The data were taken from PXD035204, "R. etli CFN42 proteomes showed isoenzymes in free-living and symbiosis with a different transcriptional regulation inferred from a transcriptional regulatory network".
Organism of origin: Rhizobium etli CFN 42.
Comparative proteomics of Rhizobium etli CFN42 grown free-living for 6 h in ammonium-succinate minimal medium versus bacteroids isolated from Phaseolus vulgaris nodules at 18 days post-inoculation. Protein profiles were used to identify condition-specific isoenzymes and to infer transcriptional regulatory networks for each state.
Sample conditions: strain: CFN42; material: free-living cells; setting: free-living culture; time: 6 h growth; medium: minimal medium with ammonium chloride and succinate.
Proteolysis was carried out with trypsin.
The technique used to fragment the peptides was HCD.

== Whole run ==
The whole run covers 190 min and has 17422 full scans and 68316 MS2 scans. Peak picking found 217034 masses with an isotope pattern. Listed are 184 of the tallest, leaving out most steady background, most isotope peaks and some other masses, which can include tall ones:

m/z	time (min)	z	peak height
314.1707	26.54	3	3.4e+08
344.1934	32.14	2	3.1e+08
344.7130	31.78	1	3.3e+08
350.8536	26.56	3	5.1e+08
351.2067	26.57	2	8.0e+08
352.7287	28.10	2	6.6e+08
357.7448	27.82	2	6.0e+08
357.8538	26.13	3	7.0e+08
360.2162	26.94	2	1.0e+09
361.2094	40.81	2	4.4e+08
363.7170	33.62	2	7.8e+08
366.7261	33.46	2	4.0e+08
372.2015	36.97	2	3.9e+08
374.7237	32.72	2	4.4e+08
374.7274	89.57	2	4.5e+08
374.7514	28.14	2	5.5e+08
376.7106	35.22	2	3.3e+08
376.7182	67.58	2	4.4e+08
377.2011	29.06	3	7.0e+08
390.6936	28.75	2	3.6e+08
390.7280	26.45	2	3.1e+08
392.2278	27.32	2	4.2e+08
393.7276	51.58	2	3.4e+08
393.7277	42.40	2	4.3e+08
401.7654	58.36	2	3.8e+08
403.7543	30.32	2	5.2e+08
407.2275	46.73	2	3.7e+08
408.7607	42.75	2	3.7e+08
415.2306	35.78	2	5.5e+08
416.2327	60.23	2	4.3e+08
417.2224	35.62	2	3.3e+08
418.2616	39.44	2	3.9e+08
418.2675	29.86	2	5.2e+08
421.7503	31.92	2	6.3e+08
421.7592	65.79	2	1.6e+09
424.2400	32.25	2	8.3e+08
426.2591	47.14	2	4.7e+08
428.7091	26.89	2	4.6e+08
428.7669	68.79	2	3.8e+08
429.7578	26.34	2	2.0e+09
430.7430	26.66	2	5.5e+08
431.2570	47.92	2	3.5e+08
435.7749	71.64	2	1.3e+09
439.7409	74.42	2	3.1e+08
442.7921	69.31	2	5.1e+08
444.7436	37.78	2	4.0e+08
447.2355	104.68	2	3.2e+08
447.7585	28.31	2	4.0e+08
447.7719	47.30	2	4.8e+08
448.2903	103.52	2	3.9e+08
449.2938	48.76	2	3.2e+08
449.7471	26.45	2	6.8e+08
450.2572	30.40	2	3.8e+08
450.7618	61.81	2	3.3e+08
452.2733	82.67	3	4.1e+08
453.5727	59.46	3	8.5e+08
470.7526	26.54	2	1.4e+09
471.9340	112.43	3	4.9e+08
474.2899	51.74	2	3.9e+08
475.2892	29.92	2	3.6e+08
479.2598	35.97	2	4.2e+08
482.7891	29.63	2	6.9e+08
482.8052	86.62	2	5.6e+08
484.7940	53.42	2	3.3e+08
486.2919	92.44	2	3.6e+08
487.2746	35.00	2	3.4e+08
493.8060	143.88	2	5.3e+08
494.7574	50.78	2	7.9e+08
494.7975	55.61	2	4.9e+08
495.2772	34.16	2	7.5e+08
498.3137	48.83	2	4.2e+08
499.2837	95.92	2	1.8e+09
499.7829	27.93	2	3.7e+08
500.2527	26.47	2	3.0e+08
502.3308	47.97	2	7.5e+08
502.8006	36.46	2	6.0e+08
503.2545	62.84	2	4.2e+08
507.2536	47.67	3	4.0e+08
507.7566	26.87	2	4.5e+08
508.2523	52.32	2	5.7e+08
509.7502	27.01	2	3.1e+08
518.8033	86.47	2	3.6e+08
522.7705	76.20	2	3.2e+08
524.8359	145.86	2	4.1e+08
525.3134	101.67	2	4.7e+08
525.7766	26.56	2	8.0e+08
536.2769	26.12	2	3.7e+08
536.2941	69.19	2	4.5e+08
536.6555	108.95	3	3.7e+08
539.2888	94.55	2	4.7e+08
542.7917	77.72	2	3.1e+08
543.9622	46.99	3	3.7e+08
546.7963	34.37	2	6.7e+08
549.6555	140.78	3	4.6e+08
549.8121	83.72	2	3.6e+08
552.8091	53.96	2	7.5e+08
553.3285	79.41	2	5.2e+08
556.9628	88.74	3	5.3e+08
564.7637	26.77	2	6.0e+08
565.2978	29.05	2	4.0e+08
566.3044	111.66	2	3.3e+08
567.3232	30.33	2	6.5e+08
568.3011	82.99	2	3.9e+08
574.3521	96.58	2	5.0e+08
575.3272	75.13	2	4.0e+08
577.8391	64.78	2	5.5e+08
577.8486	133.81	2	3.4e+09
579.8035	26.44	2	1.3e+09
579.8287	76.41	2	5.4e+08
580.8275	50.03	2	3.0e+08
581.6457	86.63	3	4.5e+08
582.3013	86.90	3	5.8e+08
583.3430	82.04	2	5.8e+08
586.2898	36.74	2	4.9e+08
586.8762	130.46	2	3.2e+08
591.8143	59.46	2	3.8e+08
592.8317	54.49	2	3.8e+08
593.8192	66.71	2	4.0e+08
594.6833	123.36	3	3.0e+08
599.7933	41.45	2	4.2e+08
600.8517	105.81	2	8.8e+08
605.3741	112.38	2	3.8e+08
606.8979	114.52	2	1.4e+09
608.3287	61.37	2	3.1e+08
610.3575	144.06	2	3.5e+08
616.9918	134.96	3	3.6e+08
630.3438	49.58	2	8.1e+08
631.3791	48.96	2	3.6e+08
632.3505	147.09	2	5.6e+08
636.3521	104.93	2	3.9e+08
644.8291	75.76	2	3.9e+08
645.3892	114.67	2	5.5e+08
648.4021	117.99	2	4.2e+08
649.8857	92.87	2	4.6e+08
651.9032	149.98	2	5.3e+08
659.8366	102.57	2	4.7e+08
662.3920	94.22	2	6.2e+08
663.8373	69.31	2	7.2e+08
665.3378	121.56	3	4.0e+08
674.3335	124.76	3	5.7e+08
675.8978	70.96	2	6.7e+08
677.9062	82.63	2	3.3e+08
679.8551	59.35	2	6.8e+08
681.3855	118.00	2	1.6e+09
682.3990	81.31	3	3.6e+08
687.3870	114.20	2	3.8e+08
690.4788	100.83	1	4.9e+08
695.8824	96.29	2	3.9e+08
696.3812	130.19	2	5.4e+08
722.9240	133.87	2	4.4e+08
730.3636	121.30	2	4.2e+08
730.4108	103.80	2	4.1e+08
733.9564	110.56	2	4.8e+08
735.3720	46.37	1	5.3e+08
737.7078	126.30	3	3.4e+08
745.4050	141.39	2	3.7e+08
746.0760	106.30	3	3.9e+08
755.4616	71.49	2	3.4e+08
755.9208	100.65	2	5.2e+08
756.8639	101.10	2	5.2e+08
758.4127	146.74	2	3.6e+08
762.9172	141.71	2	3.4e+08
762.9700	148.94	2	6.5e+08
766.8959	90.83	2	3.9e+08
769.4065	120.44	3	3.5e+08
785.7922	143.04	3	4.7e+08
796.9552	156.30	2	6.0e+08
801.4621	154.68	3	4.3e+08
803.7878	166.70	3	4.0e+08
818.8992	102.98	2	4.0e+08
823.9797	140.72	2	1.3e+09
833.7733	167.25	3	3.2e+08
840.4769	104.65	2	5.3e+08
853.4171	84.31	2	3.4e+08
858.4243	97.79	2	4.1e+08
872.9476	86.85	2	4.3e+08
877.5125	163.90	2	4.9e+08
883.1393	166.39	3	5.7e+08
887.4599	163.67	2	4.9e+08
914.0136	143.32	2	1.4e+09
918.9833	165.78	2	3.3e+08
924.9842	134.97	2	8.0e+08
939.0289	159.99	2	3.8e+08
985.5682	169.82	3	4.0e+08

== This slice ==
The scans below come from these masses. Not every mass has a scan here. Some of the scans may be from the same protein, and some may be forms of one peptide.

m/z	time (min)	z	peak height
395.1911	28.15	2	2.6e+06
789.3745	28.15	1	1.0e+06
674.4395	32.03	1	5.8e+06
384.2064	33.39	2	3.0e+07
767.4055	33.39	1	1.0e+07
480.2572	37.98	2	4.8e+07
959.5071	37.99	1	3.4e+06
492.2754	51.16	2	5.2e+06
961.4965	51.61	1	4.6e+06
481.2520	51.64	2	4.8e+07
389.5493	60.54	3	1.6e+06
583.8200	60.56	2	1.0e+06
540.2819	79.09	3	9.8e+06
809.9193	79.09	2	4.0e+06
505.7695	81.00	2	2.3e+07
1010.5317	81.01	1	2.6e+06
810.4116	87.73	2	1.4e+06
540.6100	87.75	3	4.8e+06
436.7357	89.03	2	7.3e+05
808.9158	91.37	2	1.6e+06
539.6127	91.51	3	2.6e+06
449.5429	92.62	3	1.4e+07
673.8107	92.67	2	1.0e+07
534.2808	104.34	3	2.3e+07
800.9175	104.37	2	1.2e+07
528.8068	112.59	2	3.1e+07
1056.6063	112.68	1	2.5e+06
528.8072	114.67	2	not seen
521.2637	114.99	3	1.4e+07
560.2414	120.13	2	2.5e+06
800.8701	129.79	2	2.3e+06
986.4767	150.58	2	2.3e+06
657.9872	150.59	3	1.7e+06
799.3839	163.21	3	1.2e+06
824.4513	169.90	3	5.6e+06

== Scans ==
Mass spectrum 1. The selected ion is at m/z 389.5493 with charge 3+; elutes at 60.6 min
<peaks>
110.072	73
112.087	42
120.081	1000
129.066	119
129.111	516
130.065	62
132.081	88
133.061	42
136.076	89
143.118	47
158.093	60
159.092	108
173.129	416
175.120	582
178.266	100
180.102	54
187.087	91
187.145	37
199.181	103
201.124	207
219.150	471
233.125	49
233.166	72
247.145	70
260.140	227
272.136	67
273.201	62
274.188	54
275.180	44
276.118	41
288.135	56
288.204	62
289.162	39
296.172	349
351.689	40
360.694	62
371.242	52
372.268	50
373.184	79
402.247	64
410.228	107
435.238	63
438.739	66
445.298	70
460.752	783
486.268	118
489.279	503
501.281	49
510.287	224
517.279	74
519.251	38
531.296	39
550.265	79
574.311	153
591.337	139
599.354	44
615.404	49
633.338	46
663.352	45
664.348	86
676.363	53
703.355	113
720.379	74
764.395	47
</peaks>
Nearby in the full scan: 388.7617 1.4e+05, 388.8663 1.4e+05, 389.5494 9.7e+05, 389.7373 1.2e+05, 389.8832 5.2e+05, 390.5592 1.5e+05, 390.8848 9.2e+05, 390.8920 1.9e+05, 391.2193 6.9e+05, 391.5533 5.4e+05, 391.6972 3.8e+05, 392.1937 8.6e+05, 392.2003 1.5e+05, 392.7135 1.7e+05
Candidate: FVTVEPYRR (confidence 99%)
Ions assigned: 120.081 = Imm-F, 460.752 = y7++, 175.120 = y1, 219.150 = a2, 173.129 = int(VT-CO), 296.172 = y4++, 510.287 = y8++, 201.124 = int(VT), 574.311 = y4-NH3, 591.337 = y4, 703.355 = y5-NH3, 410.228 = y6++, 136.076 = Imm-Y, 720.379 = y5, 247.145 = b2, 360.694 = y5++, 158.093 = y1-NH3, 501.281 = y8-H2O++, 112.087 = Imm-R-NH3, 351.689 = y5-H2O++

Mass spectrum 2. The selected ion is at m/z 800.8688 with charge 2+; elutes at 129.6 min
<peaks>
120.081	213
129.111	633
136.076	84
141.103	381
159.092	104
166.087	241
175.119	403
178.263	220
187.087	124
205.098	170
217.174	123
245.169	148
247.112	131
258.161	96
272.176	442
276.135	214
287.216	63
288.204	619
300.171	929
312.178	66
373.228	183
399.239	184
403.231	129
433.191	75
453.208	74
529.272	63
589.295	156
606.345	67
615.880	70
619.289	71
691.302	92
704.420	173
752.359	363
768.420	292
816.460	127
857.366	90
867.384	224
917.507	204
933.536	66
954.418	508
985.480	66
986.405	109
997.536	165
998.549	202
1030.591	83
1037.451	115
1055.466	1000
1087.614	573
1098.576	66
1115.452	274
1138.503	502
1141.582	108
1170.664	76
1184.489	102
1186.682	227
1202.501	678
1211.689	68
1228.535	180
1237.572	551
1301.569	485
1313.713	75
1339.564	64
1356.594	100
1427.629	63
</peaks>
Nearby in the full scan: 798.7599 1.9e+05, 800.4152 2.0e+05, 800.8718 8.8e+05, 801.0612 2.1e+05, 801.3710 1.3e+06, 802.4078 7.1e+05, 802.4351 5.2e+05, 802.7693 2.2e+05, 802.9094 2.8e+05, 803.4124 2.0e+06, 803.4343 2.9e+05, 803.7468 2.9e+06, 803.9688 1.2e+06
Candidate: LWVM[+15.9949]TSDYADDLR (confidence 99%)
Ions assigned: 1055.466 = y9, 300.171 = b2, 1202.501 = y10, 288.204 = y2, 1237.572 = y11-CH4SO, 954.418 = y8, 1138.503 = y10-CH4SO, 1301.569 = y11, 272.176 = a2, 175.119 = y1, 752.359 = y6, 867.384 = y7, 399.239 = b3, 589.295 = y5, 247.112 = int(VM[+15.9949]), 403.231 = y3, 1037.451 = y9-H2O, 159.092 = Imm-W, 1184.489 = y10-H2O, 136.076 = Imm-Y, 433.191 = int(WVM[+15.9949])

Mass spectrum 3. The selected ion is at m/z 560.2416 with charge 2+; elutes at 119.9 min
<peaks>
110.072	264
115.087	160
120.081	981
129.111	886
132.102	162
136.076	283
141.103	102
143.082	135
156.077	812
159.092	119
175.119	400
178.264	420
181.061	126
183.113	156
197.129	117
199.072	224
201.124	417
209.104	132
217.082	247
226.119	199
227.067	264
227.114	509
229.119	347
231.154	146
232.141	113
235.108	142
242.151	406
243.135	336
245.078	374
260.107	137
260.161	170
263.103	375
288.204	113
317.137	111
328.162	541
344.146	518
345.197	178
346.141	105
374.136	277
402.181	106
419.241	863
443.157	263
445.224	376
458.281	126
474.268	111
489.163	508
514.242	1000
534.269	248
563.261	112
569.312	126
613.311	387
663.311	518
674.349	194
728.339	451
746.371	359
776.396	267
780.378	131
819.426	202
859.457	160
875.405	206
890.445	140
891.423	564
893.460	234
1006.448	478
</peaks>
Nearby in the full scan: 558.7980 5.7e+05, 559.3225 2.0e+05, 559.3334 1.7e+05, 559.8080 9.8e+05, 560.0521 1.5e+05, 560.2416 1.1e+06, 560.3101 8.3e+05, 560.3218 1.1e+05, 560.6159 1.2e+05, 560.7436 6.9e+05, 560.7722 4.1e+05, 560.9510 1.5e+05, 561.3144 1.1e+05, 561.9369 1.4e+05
Candidate: EDFDVWTAH (confidence 99%)
Ions assigned: 514.242 = y4, 120.081 = Imm-F, 156.077 = y1, 328.162 = y3, 227.114 = y2, 489.163 = b4-H2O, 728.339 = y6, 613.311 = y5, 245.078 = b2, 374.136 = b3-H2O, 227.067 = b2-H2O, 110.072 = Imm-H, 217.082 = a2, 875.405 = y7, 209.104 = y2-H2O, 159.092 = Imm-W

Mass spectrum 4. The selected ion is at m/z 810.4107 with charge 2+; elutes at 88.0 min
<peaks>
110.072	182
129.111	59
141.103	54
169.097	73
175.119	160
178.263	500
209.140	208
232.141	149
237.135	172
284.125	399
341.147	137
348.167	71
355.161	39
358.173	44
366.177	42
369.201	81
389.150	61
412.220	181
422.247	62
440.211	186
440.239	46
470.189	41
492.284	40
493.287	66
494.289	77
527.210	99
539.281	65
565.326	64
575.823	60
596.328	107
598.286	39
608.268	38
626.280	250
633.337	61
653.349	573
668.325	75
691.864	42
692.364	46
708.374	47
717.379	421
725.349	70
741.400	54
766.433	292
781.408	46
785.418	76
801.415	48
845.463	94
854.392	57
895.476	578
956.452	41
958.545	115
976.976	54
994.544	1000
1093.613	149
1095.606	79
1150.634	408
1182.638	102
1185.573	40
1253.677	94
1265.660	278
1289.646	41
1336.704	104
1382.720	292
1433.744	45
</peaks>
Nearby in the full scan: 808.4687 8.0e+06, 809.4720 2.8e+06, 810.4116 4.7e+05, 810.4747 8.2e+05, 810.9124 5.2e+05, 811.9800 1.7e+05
Candidate: ADPAN[+0.9840]GVVEIGGVAHGR (confidence 99%)
Ions assigned: 994.544 = y10, 895.476 = y9, 653.349 = y7, 717.379 = y15++, 1150.634 = y12, 284.125 = b3, 766.433 = y8, 1265.660 = y13, 626.280 = b7, 110.072 = Imm-H, 175.119 = y1, 232.141 = y2, 1093.613 = y11, 341.147 = int(PAN[+0.9840]G), 596.328 = y6, 1336.704 = y14, 527.210 = b6, 369.201 = y3, 169.097 = int(PA), 725.349 = b8, 539.281 = int(PAN[+0.9840]GVV), 633.337 = y13++, 575.823 = y12++, 854.392 = b9, 141.103 = int(PA-CO), 801.415 = precursor-H2O++, 708.374 = y15-H2O++, 440.239 = y4, 1433.744 = y15, 470.189 = b5, 598.286 = a7, 355.161 = b4, 608.268 = b7-H2O

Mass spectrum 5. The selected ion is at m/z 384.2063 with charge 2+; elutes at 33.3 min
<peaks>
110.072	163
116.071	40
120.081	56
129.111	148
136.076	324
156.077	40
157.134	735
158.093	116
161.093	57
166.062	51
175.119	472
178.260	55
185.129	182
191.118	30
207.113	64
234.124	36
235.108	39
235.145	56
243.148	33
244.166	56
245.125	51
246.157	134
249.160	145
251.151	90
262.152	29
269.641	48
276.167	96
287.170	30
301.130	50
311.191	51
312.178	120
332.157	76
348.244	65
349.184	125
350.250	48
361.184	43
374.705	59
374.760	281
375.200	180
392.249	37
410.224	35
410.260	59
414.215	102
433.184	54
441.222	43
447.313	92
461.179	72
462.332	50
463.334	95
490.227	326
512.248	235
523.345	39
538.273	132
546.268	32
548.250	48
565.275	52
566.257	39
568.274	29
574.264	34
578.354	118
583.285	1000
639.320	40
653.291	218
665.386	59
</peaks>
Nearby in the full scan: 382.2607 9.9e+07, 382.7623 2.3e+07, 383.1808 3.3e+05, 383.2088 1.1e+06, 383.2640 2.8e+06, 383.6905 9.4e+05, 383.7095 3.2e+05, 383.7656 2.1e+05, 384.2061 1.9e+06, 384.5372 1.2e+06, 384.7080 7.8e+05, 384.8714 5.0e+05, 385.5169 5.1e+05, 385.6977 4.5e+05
Candidate: AIAYSSR (confidence 99%)
Ions assigned: 583.285 = y5, 157.134 = a2, 175.119 = y1, 136.076 = Imm-Y, 512.248 = y4, 185.129 = b2, 375.200 = precursor-H2O++, 349.184 = y3, 158.093 = y1-NH3, 332.157 = y3-NH3, 207.113 = int(AY-CO), 565.275 = y5-H2O, 245.125 = y2-NH3, 566.257 = y5-NH3, 235.108 = int(AY), 262.152 = y2

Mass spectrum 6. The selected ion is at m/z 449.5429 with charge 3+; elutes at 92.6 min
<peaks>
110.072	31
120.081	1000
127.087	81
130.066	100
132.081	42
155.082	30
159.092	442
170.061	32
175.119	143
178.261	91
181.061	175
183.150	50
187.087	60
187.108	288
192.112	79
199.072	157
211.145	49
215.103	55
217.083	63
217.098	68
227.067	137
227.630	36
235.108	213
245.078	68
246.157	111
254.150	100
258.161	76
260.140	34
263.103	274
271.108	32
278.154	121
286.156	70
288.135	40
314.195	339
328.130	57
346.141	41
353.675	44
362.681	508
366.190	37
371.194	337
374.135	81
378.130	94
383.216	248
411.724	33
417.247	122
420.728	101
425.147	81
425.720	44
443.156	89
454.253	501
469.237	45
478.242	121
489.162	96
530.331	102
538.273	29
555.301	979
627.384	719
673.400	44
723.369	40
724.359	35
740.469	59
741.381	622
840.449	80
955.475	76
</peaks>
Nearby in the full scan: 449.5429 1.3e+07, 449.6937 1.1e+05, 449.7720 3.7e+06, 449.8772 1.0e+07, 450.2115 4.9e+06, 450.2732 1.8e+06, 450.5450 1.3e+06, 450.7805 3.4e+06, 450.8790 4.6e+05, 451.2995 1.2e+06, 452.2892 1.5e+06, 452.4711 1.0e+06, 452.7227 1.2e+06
Compared with scan 3, the neutral mass is about 227.14 Da heavier. Recurring here: scan 3's b2. Shifted by that mass: scan 3's y1 to 383.216 (y3 here), y2 to 454.253 (y4 here), y3 to 555.301 (y5 here), y4 to 741.381 (y6 here), y5 to 840.449 (y7 here).
Candidate: EDFDVWTAHAR (confidence 99%)
Ions assigned: 120.081 = Imm-F, 555.301 = y5, 741.381 = y6, 362.681 = y6-NH3++, 454.253 = y4, 159.092 = Imm-W, 371.194 = y6++, 187.108 = int(DV-CO), 263.103 = int(DF), 383.216 = y3, 235.108 = int(DF-CO), 175.119 = y1, 227.067 = b2-H2O, 278.154 = y5++, 478.242 = y8++, 246.157 = y2, 420.728 = y7++, 489.162 = b4-H2O, 378.130 = int(DFD), 374.135 = b3-H2O, 840.449 = y7, 192.112 = y3++, 258.161 = int(VW-CO), 955.475 = y8, 286.156 = int(VW), 245.078 = b2, 217.083 = a2, 215.103 = int(DV), 469.237 = y8-H2O++, 288.135 = int(WT), 723.369 = y6-H2O, 366.190 = y3-NH3, 227.630 = y4++, 724.359 = y6-NH3, 260.140 = int(WT-CO), 411.724 = y7-H2O++, 110.072 = Imm-H, 538.273 = y5-NH3

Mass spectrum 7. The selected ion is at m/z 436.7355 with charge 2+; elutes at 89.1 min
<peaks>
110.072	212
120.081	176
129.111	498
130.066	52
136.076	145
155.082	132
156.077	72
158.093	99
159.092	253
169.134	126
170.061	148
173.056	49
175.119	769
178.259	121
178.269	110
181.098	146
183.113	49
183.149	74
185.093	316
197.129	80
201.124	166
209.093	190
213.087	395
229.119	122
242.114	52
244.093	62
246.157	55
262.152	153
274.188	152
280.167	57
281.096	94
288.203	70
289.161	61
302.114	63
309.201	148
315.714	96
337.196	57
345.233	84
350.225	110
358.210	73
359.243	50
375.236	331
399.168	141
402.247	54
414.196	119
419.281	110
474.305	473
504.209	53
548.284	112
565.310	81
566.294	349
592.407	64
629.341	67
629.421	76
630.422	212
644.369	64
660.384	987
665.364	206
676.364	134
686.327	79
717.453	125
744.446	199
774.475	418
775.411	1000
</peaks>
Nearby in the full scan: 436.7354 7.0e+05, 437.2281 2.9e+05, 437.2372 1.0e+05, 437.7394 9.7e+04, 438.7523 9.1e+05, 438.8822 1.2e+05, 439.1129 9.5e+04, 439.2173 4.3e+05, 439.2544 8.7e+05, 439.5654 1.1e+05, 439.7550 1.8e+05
Candidate: PDWVLSR (confidence 99%)
Ions assigned: 775.411 = y6, 660.384 = y5, 175.119 = y1, 474.305 = y4, 213.087 = b2, 375.236 = y3, 185.093 = a2, 159.092 = Imm-W, 201.124 = int(LS), 262.152 = y2, 399.168 = b3, 158.093 = y1-NH3, 358.210 = y3-NH3, 302.114 = int(DW), 183.113 = int(LS-H2O)

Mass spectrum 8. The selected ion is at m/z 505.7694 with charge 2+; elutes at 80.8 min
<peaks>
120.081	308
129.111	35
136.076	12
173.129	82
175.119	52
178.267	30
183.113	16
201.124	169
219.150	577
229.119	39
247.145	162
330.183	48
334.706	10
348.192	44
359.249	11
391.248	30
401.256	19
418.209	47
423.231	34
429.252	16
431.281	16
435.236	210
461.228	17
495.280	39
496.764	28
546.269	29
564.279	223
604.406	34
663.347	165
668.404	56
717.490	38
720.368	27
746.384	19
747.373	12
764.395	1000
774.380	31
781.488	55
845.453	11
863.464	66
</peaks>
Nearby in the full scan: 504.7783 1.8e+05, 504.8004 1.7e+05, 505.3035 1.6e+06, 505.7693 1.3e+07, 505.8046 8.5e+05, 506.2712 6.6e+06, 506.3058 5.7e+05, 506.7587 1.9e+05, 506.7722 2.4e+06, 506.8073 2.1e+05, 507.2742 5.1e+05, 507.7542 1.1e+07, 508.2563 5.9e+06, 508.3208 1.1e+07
Compared with scan 1, the neutral mass is about 156.10 Da lighter. Recurring here: that scan's b2 and y1. Moved by the same mass: scan 1's y4 to 435.236 (y3 here), y5 to 564.279 (y4 here).
Candidate: FVTVEPYR (confidence 99%)
Ions assigned: 764.395 = y6, 219.150 = a2, 120.081 = Imm-F, 564.279 = y4, 435.236 = y3, 201.124 = int(VT), 663.347 = y5, 247.145 = b2, 173.129 = int(VT-CO), 863.464 = y7, 175.119 = y1, 330.183 = b3-H2O, 418.209 = y3-NH3, 348.192 = b3, 229.119 = int(VE), 423.231 = y7-H2O++, 546.269 = y4-H2O, 496.764 = precursor-H2O++, 746.384 = y6-H2O, 183.113 = int(VT-H2O), 429.252 = b4-H2O, 747.373 = y6-NH3, 136.076 = Imm-Y, 845.453 = y7-H2O

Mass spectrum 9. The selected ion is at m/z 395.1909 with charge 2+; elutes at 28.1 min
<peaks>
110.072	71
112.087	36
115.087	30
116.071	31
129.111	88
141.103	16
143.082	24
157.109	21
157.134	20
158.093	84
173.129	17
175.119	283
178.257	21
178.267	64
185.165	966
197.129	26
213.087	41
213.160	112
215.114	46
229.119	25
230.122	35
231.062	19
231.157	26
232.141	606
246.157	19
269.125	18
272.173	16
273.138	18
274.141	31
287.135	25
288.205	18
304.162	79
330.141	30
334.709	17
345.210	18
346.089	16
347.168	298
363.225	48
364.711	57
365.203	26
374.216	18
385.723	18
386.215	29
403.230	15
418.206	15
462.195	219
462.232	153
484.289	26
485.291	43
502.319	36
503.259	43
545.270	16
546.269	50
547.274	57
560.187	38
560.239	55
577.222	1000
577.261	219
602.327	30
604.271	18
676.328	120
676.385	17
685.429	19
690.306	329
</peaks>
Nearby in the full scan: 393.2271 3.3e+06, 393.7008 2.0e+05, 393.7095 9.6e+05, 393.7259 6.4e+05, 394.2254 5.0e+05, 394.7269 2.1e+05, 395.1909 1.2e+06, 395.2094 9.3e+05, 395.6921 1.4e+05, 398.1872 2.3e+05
Candidate: VIDDN[+0.9840]GR (confidence 95%)
Ions assigned: 577.222 = y5, 185.165 = a2, 232.141 = y2, 690.306 = y6, 347.168 = y3, 175.119 = y1, 462.195 = y4, 213.160 = b2, 158.093 = y1-NH3, 215.114 = y2-NH3, 112.087 = Imm-R-NH3, 330.141 = y3-NH3, 229.119 = int(ID), 157.109 = y1-H2O, 231.062 = int(DD), 346.089 = int(DDN[+0.9840])

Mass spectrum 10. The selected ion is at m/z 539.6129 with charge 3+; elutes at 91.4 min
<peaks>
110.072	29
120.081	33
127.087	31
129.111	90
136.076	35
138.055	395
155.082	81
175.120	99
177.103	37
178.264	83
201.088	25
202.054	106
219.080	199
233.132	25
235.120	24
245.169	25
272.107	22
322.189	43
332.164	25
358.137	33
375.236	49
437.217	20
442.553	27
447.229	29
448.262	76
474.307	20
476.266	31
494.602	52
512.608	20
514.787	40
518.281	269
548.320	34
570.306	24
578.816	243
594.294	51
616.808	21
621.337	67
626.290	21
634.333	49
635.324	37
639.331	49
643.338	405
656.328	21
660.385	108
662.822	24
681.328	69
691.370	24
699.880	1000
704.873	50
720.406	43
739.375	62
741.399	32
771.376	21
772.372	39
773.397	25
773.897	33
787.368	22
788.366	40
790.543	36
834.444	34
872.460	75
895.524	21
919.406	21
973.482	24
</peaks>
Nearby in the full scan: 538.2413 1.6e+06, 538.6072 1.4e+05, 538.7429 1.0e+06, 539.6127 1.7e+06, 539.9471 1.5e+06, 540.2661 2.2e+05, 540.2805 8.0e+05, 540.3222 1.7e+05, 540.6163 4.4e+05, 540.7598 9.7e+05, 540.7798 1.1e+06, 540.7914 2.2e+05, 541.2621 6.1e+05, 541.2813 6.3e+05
Compared with scan 7, this peptide measures about 744.36 Da heavier. Shared peaks include that scan's y1, y3, y4 and y5.
Candidate: AM[+15.9949]IEQRPDWVLSR (confidence 99%)
Ions assigned: 699.880 = y11++, 643.338 = y10++, 518.281 = precursor-CH4SO+++, 578.816 = y9++, 219.080 = b2, 660.385 = y5, 175.120 = y1, 155.082 = b2-CH4SO, 872.460 = y7, 375.236 = y3, 634.333 = y10-H2O++, 514.787 = y8++, 773.897 = y12++ iso1, 741.399 = y12-CH4SO++, 773.397 = y12++, 332.164 = b3, 691.370 = y11-NH3++, 570.306 = y9-NH3++, 474.307 = y4

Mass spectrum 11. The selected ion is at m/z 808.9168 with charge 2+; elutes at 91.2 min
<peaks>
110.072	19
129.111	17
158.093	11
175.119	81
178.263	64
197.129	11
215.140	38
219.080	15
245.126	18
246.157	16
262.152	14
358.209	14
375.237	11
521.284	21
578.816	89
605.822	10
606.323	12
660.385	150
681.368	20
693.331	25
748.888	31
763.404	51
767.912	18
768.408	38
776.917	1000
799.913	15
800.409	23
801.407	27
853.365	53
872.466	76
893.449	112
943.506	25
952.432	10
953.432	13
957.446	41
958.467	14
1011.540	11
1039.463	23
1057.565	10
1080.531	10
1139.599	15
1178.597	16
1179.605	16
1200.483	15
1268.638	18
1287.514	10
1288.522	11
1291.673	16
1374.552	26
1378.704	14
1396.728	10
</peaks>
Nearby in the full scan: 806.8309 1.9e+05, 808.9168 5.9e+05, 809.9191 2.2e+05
The same neutral mass as scan 10, in a different charge state and at about the same time. Recurring here: that scan's b2, y1, y3, y5, y7 and y9++.
Candidate: AM[+15.9949]IEQRPDWVLSR (confidence 99%)
Ions assigned: 776.917 = precursor-CH4SO++, 660.385 = y5, 893.449 = b8-CH4SO, 578.816 = y9++, 175.119 = y1, 872.466 = y7, 957.446 = b8, 800.409 = precursor-NH3++, 681.368 = b6-CH4SO, 245.126 = y2-NH3, 1268.638 = y10-NH3, 1179.605 = b10-CH4SO iso1, 1178.597 = b10-CH4SO, 219.080 = b2, 799.913 = precursor-H2O++, 1139.599 = y9-NH3, 358.209 = y3-NH3, 262.152 = y2, 375.237 = y3, 1011.540 = y8-NH3, 158.093 = y1-NH3

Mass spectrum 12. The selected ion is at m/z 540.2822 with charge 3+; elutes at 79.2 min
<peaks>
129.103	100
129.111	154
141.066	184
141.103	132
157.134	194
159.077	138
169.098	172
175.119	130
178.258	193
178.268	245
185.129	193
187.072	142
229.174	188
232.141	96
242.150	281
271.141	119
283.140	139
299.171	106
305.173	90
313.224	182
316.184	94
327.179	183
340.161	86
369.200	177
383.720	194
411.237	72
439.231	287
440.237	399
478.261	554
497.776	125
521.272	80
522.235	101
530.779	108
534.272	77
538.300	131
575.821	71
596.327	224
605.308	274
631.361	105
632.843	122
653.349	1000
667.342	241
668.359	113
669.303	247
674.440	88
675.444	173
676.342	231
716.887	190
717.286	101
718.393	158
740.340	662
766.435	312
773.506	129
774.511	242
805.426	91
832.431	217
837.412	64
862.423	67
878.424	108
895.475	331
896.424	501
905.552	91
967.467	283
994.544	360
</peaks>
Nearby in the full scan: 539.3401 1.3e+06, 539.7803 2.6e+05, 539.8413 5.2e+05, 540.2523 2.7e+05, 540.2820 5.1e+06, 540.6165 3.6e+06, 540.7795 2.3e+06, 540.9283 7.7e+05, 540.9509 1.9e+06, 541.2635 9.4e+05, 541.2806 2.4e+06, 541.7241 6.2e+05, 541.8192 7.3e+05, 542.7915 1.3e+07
Relative to scan 4, this peptide measures about 0.98 Da lighter. Shared peaks include that scan's y3, y4, y6, y7, y8, y9, y10 and y12++. Shifted by that mass, divided by the ion's charge: scan 4's y13++ to 632.843, y15++ to 716.887.
Candidate: ADPANGVVEIGGVAHGR (confidence 99%)
Ions assigned: 653.349 = y7, 478.261 = y15+++, 440.237 = y4, 994.544 = y10, 895.475 = y9, 766.435 = y8, 439.231 = int(PANGV), 596.327 = y6, 383.720 = y8++, 716.887 = y15++, 327.179 = y7++, 369.200 = y3, 187.072 = b2, 283.140 = int(PAN), 159.077 = a2, 538.300 = y11-H2O++, 175.119 = y1, 497.776 = y10++, 632.843 = y13++, 271.141 = int(NGV), 668.359 = y14++, 232.141 = y2, 340.161 = int(PANG), 575.821 = y12++

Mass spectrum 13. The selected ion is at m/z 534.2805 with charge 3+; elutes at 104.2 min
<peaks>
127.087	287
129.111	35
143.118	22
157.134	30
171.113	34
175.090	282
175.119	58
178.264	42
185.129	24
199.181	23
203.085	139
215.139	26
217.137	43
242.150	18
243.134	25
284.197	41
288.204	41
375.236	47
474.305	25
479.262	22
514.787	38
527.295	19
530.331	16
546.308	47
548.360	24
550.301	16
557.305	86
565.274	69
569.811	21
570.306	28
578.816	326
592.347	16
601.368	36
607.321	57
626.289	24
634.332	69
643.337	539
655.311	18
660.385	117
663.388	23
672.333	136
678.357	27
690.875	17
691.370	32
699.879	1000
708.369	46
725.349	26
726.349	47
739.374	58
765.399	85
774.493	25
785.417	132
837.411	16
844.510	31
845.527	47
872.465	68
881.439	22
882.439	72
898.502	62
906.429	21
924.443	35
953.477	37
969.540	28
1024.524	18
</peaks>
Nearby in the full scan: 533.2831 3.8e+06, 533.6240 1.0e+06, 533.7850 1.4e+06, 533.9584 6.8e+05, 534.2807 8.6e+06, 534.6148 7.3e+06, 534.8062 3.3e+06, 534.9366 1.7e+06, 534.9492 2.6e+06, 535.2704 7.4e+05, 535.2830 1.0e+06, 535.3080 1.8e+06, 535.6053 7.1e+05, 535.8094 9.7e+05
Relative to scan 10, the neutral mass is about 16.00 Da lighter. The peaks in common include that scan's y3, y4, y5, y7, y8++, y9++, y10++ and y11++. Shifted by that mass, divided by the ion's charge: scan 10's b2 to 203.085, y12++ to 765.399.
Candidate: AMIEQRPDWVLSR (confidence 99%)
Ions assigned: 699.879 = y11++, 643.337 = y10++, 578.816 = y9++, 175.090 = a2, 203.085 = b2, 660.385 = y5, 765.399 = y12++, 634.332 = y10-H2O++, 872.465 = y7, 175.119 = y1, 375.236 = y3, 514.787 = y8++, 691.370 = y11-NH3++, 570.306 = y9-NH3++, 215.139 = int(IE-CO), 474.305 = y4, 243.134 = int(IE), 569.811 = y9-H2O++, 527.295 = int(IEQR), 690.875 = y11-H2O++
Another precursor seems to contribute: GHIADAISETGFEVR (3+), giving 550.301 = y4, 565.274 = b6, 607.321 = y5, 678.357 = b7, 708.369 = y6, 837.411 = y7, 924.443 = y8

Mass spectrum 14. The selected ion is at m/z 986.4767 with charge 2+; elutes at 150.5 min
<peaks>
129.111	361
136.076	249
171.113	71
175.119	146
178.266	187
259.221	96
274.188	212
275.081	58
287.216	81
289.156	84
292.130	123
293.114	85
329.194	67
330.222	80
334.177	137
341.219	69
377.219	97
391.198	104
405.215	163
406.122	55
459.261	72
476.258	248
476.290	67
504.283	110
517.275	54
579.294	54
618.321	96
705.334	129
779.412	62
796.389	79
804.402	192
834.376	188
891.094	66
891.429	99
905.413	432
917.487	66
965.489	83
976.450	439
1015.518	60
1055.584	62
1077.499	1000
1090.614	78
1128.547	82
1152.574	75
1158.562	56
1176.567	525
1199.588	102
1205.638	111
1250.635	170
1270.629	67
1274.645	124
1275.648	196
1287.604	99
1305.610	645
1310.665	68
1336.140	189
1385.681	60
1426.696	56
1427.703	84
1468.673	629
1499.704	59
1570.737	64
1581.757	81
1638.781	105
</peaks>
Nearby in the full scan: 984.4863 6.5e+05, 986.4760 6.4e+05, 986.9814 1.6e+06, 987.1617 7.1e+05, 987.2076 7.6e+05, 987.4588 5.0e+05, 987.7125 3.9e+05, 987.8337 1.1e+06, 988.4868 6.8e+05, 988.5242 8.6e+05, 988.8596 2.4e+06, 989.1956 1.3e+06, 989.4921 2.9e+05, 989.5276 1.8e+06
Candidate: VAYGLYEVTAAENDFGPR (confidence 99%)
Ions assigned: 1077.499 = y10, 1305.610 = y12, 1468.673 = y13, 1176.567 = y11, 976.450 = y9, 905.413 = y8, 136.076 = Imm-Y, 476.258 = y4, 834.376 = y7, 405.215 = int(AYGL), 175.119 = y1, 334.177 = b3, 705.334 = y6, 292.130 = int(AYG), 504.283 = b5, 1638.781 = y15, 391.198 = b4, 1287.604 = y12-H2O, 293.114 = int(YE), 1581.757 = y14, 796.389 = b7, 171.113 = b2, 476.290 = a5, 329.194 = y3, 1158.562 = y11-H2O

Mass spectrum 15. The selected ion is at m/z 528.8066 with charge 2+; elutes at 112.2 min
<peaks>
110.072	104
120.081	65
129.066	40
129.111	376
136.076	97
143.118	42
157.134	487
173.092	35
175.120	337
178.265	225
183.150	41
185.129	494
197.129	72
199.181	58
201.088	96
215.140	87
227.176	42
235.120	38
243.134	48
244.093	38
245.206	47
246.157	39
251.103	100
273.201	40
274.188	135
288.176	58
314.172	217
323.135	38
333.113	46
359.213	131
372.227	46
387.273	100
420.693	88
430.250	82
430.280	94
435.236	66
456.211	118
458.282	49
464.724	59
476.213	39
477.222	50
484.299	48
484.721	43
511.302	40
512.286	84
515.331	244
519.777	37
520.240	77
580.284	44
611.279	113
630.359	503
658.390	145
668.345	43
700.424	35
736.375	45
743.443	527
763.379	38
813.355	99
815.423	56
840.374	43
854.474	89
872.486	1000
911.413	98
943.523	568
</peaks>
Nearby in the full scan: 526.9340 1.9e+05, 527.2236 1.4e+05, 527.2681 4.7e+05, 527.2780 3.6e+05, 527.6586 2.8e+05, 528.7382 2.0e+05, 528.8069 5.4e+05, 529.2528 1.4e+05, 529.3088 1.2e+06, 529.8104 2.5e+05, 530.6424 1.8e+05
Candidate: LAELDQLVR (confidence 99%)
Ions assigned: 872.486 = y7, 943.523 = y8, 743.443 = y6, 630.359 = y5, 185.129 = b2, 157.134 = a2, 175.120 = y1, 515.331 = y4, 314.172 = b3, 274.188 = y2, 387.273 = y3, 201.088 = int(AE), 854.474 = y7-H2O, 215.140 = int(EL-CO), 243.134 = int(EL), 372.227 = y6++, 244.093 = int(DQ), 173.092 = int(AE-CO)

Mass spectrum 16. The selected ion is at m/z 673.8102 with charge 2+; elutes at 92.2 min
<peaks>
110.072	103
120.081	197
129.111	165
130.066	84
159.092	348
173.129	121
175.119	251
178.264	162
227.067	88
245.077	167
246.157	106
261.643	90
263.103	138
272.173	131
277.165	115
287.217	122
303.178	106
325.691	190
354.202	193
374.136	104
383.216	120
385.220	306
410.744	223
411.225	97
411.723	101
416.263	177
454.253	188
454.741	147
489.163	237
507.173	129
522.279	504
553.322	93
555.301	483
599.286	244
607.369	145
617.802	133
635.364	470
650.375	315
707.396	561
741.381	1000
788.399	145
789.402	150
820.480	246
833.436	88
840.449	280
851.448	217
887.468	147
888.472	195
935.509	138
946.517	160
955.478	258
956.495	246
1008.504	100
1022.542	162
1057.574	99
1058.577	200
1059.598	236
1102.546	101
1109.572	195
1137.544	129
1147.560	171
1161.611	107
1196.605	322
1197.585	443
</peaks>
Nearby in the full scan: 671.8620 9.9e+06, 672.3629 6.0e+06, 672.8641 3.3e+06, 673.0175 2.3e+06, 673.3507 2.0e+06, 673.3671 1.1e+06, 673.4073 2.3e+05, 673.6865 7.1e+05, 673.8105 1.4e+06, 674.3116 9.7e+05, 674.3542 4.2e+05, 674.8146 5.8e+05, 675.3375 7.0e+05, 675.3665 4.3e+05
Same neutral mass as scan 6, at another charge and at about the same time. Recurring here: that scan's y1, y2, y3, y4, y5, y6, y7 and y8.
Candidate: EDFDVWTAHAR (confidence 99%)
Ions assigned: 741.381 = y6, 555.301 = y5, 159.092 = Imm-W, 840.449 = y7, 955.478 = y8, 175.119 = y1, 489.163 = b4-H2O, 120.081 = Imm-F, 454.253 = y4, 245.077 = b2, 507.173 = b4, 383.216 = y3, 246.157 = y2, 374.136 = b3-H2O, 110.072 = Imm-H, 1102.546 = y9, 411.723 = y7-H2O++, 227.067 = b2-H2O

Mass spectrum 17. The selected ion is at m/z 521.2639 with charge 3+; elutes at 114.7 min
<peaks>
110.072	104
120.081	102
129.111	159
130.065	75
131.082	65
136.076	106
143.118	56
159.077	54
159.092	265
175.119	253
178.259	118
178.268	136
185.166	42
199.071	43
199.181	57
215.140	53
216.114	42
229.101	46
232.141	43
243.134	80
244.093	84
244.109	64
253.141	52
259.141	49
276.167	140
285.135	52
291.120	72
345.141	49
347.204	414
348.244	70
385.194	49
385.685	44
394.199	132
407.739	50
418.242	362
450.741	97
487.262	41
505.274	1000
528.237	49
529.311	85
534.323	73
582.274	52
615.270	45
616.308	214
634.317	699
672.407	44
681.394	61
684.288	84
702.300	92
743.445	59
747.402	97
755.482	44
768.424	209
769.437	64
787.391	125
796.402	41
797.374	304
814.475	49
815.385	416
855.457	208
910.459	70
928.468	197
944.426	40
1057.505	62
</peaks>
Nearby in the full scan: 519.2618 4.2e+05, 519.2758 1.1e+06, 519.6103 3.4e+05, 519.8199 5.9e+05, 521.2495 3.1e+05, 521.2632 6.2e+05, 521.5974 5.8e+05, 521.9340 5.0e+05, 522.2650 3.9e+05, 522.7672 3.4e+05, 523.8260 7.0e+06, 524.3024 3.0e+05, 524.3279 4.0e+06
Candidate: GWFHSSLLESAATR (confidence 99%)
Ions assigned: 505.274 = y5, 634.317 = y6, 815.385 = b7, 347.204 = y3, 418.242 = y4, 797.374 = b7-H2O, 159.092 = Imm-W, 175.119 = y1, 616.308 = y6-H2O, 928.468 = b8, 276.167 = y2, 787.391 = a7, 110.072 = Imm-H, 120.081 = Imm-F, 747.402 = y7, 702.300 = b6, 684.288 = b6-H2O, 243.134 = int(LE), 910.459 = b8-H2O, 131.082 = int(SA-CO), 244.109 = b2, 1057.505 = b9, 159.077 = int(SA), 215.140 = int(LE-CO), 253.141 = y5++, 285.135 = int(FH), 259.141 = y2-NH3, 528.237 = b4, 615.270 = b5, 216.114 = a2, 487.262 = y5-H2O

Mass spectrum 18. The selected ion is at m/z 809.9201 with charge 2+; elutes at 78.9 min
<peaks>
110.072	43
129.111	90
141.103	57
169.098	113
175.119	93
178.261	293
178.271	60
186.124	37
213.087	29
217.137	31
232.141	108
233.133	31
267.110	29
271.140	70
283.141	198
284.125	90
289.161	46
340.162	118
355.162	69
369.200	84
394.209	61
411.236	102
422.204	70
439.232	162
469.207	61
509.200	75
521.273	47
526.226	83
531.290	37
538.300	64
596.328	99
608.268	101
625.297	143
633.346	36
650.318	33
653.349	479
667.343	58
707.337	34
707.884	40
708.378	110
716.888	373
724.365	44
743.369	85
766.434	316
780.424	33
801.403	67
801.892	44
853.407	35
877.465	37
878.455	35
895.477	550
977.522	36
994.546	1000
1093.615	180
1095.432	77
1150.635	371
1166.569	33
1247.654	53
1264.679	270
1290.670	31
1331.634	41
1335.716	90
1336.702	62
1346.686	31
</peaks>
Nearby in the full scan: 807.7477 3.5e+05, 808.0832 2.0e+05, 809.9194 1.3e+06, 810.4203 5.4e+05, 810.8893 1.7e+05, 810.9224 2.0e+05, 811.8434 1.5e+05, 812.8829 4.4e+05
Same neutral mass as scan 12, in a different charge state and at about the same time. Shared peaks include that scan's y2, y3, y6, y7, y8, y9, y10 and y15++.
Candidate: ADPANGVVEIGGVAHGR (confidence 99%)
Ions assigned: 994.546 = y10, 895.477 = y9, 653.349 = y7, 716.888 = y15++, 1150.635 = y12, 766.434 = y8, 1264.679 = y13, 283.141 = int(PAN), 1093.615 = y11, 439.232 = int(PANGV), 625.297 = b7, 340.162 = int(PANG), 169.098 = int(PA), 708.378 = y15-NH3++, 232.141 = y2, 608.268 = b7-NH3, 596.328 = y6, 175.119 = y1, 1335.716 = y14, 284.125 = b3, 369.200 = y3, 526.226 = b6, 509.200 = b6-NH3, 271.140 = int(NGV), 355.162 = b4, 801.403 = precursor-NH3++, 538.300 = y11-H2O++, 469.207 = b5, 141.103 = int(PA-CO), 1247.654 = y13-NH3, 724.365 = b8, 110.072 = Imm-H, 707.884 = y15-H2O++, 877.465 = y9-H2O, 977.522 = y10-NH3, 853.407 = b9, 878.455 = y9-NH3, 707.337 = b8-NH3, 213.087 = int(DP)

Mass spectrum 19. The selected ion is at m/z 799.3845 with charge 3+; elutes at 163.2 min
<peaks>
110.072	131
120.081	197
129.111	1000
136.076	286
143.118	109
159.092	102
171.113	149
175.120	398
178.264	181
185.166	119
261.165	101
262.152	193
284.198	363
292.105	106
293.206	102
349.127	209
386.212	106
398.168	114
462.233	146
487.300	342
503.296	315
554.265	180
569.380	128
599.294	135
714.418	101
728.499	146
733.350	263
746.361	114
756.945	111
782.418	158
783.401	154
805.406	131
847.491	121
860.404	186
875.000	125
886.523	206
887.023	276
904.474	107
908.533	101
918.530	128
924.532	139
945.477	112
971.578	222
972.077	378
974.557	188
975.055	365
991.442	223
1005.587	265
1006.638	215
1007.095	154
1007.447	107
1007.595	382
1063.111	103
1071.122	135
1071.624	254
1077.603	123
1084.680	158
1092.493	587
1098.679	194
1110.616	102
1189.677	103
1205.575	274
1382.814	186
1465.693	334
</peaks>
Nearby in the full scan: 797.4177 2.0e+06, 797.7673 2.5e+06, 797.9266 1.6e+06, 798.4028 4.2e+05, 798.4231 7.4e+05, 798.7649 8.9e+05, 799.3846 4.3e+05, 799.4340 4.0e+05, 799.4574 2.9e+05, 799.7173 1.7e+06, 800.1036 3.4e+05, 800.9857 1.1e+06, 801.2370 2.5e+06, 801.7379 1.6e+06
Candidate: LGIVGDFDNPYLTMNFHAESR (confidence 99%)
Ions assigned: 1092.493 = y9, 175.120 = y1, 284.198 = b3, 1465.693 = y12, 136.076 = Imm-Y, 1205.575 = y10, 733.350 = y12++, 991.442 = y8, 120.081 = Imm-F, 262.152 = y2, 860.404 = y7, 171.113 = b2, 462.233 = y4, 599.294 = y5, 110.072 = Imm-H, 746.361 = y6, 143.118 = a2, 1007.447 = y17++

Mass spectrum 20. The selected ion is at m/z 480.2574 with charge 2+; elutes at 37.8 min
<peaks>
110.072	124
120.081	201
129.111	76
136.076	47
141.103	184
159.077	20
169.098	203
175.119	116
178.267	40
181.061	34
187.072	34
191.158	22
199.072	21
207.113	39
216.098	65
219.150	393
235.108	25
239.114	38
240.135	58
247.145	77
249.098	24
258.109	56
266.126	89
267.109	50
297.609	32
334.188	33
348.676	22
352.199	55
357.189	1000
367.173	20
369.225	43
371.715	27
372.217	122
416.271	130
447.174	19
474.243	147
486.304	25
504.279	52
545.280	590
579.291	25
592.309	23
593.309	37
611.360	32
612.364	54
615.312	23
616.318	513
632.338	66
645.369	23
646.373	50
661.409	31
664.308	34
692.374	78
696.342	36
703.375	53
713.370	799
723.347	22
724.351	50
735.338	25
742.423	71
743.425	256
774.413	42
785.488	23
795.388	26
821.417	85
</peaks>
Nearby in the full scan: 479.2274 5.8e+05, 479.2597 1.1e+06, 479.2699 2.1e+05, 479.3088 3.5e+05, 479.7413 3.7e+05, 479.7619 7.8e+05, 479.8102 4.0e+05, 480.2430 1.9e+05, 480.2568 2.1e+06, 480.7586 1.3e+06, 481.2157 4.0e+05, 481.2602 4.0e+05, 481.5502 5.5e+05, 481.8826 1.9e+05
Candidate: FVPAAGQNR (confidence 99%)
Ions assigned: 357.189 = y7++, 713.370 = y7, 545.280 = y5, 616.318 = y6, 219.150 = a2, 169.098 = int(PA), 120.081 = Imm-F, 141.103 = int(PA-CO), 474.243 = y4, 175.119 = y1, 247.145 = b2, 240.135 = int(PAA), 696.342 = y7-NH3, 348.676 = y7-NH3++

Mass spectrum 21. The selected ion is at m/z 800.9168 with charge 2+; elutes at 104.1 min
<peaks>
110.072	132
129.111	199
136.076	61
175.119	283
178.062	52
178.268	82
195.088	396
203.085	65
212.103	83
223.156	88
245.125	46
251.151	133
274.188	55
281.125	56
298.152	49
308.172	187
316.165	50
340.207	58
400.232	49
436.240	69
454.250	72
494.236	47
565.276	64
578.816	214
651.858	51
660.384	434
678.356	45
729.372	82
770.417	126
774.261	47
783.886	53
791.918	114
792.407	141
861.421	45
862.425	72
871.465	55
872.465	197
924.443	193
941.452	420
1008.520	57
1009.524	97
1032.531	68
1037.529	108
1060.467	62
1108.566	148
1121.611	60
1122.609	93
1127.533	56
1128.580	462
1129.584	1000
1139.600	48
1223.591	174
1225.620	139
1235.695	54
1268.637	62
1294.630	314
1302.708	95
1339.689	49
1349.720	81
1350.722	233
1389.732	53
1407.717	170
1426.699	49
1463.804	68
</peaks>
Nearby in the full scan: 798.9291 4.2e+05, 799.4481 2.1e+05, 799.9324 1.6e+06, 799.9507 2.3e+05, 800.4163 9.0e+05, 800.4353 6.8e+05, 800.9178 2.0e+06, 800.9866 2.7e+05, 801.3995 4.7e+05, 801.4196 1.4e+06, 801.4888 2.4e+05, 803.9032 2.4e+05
The same neutral mass as scan 13, in a different charge state and at about the same time. The peaks in common include scan 13's b2, y1, y5, y7 and y9++.
Candidate: AMIEQRPDWVLSR (confidence 99%)
Ions assigned: 660.384 = y5, 941.452 = b8, 175.119 = y1, 578.816 = y9++, 872.465 = y7, 792.407 = precursor-NH3++, 791.918 = precursor-H2O++, 729.372 = b6, 203.085 = b2, 1268.637 = y10-NH3, 1127.533 = b9, 1339.689 = b11, 1139.600 = y9-NH3, 245.125 = y2-NH3
Another precursor seems to contribute: GHIADAISETGFEVR (2+), giving 195.088 = b2, 274.188 = y2, 308.172 = b3, 494.236 = b5, 565.276 = b6, 678.356 = b7, 924.443 = y8, 1037.529 = y9, 1108.566 = y10, 1223.591 = y11, 1294.630 = y12, 1407.717 = y13

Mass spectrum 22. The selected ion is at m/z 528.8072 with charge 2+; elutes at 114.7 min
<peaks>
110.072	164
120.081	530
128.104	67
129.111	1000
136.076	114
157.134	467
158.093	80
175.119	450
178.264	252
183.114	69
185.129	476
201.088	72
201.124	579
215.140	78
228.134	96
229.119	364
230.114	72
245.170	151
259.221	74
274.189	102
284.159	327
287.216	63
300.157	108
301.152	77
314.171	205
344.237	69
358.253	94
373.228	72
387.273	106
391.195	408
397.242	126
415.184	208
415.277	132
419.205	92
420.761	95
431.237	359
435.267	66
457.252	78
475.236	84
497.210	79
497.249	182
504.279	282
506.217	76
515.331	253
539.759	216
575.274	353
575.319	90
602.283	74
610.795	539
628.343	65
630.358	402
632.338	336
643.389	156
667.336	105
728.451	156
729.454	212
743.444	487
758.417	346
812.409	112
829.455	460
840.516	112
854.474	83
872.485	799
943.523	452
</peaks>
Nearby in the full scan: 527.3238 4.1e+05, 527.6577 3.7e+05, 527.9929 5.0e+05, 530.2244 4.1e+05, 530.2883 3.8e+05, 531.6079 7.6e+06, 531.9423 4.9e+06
The same precursor as scan 15, but 2 min later. Recurring here: scan 15's y1, y2, y3, y4, y5, y6, y7 and y8.
Candidate: LAELDQLVR (confidence 99%)
Ions assigned: 872.485 = y7, 743.444 = y6, 185.129 = b2, 157.134 = a2, 943.523 = y8, 175.119 = y1, 630.358 = y5, 515.331 = y4, 314.171 = b3, 387.273 = y3, 274.189 = y2, 854.474 = y7-H2O, 158.093 = y1-NH3
Another precursor seems to contribute: QRPDPAFHEAALFGAISER (4+), giving 391.195 = y3, 497.249 = b4, 504.279 = y4, 575.319 = y5, 632.338 = y6, 812.409 = b7

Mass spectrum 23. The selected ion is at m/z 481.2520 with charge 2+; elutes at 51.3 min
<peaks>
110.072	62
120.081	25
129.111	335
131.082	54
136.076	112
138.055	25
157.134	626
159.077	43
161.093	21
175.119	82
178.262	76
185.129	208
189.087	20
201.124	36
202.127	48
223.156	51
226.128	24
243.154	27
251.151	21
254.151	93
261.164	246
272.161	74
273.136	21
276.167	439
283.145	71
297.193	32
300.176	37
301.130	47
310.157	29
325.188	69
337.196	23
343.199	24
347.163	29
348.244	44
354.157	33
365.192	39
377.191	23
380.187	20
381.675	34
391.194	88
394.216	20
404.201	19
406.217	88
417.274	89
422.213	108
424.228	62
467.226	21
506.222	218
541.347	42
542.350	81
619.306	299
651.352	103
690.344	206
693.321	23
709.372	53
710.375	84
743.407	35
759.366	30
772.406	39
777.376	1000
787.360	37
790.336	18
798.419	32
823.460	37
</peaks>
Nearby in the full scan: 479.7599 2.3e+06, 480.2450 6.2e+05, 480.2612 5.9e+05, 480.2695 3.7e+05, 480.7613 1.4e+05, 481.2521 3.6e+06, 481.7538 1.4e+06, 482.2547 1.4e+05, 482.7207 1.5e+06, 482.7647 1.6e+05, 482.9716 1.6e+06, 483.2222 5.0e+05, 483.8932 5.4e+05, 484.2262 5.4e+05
Candidate: ALSAIDDTR (confidence 99%)
Ions assigned: 777.376 = y7, 157.134 = a2, 276.167 = y2, 619.306 = y5, 506.222 = y4, 185.129 = b2, 690.344 = y6, 254.151 = b3-H2O, 391.194 = y3, 175.119 = y1, 272.161 = b3, 325.188 = b4-H2O, 131.082 = int(SA-CO), 159.077 = int(SA), 201.124 = int(LS), 759.366 = y7-H2O, 310.157 = y5++, 343.199 = b4, 380.187 = y7-H2O++

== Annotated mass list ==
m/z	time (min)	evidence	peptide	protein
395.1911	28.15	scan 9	VIDDN[+0.9840]GR	ileS
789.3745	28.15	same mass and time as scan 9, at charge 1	VIDDN[+0.9840]GR	ileS
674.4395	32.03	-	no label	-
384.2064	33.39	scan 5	AIAYSSR	ileS
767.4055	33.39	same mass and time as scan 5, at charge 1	AIAYSSR	ileS
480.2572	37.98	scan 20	FVPAAGQNR	ileS
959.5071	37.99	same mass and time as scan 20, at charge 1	FVPAAGQNR	ileS
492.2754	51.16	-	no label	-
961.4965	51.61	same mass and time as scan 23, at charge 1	ALSAIDDTR	ileS
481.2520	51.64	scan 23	ALSAIDDTR	ileS
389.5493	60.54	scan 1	FVTVEPYRR	Probable acetyltransferase protein (Q2K448)
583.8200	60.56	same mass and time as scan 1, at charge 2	FVTVEPYRR	Probable acetyltransferase protein (Q2K448)
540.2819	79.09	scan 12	ADPANGVVEIGGVAHGR	Probable acetyltransferase protein (Q2K448)
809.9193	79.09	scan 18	ADPANGVVEIGGVAHGR	Probable acetyltransferase protein (Q2K448)
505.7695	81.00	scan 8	FVTVEPYR	Probable acetyltransferase protein (Q2K448)
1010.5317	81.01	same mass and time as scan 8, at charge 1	FVTVEPYR	Probable acetyltransferase protein (Q2K448)
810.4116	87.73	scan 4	ADPAN[+0.9840]GVVEIGGVAHGR	Probable acetyltransferase protein (Q2K448)
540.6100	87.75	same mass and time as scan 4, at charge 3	ADPAN[+0.9840]GVVEIGGVAHGR	Probable acetyltransferase protein (Q2K448)
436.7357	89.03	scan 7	PDWVLSR	ileS
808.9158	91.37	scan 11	AM[+15.9949]IEQRPDWVLSR	ileS
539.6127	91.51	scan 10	AM[+15.9949]IEQRPDWVLSR	ileS
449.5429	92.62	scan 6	EDFDVWTAHAR	ileS
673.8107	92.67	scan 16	EDFDVWTAHAR	ileS
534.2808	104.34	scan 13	AMIEQRPDWVLSR	ileS
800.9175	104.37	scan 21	AMIEQRPDWVLSR	ileS
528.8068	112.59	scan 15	LAELDQLVR	ileS
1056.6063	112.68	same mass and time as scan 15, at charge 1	LAELDQLVR	ileS
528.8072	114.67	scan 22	LAELDQLVR	ileS
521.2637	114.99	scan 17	GWFHSSLLESAATR	ileS
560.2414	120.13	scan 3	EDFDVWTAH	ileS
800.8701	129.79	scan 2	LWVM[+15.9949]TSDYADDLR	ileS
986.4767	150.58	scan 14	VAYGLYEVTAAENDFGPR	ileS
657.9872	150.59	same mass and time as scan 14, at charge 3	VAYGLYEVTAAENDFGPR	ileS
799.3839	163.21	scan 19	LGIVGDFDNPYLTMNFHAESR	ileS
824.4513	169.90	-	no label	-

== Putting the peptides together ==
- Scans 1, 4, 8, 12 and 18: 3 peptides of Probable acetyltransferase protein (RHE_CH03633, Q2K448). These scans cover residues 22-30 and 99-115 of its 231 residues.
- Scans 2, 3, 5, 6, 7, 9, 10, 11, 13, 14, 15, 16, 17, 19, 20, 21, 22 and 23: 13 peptides of Isoleucine--tRNA ligase (ileS, Q2KBZ3). These scans cover residues 158-178, 257-281, 361-371, 404-410, 474-491, 494-506, 608-621, 667-679 and 730-738 of its 968 residues.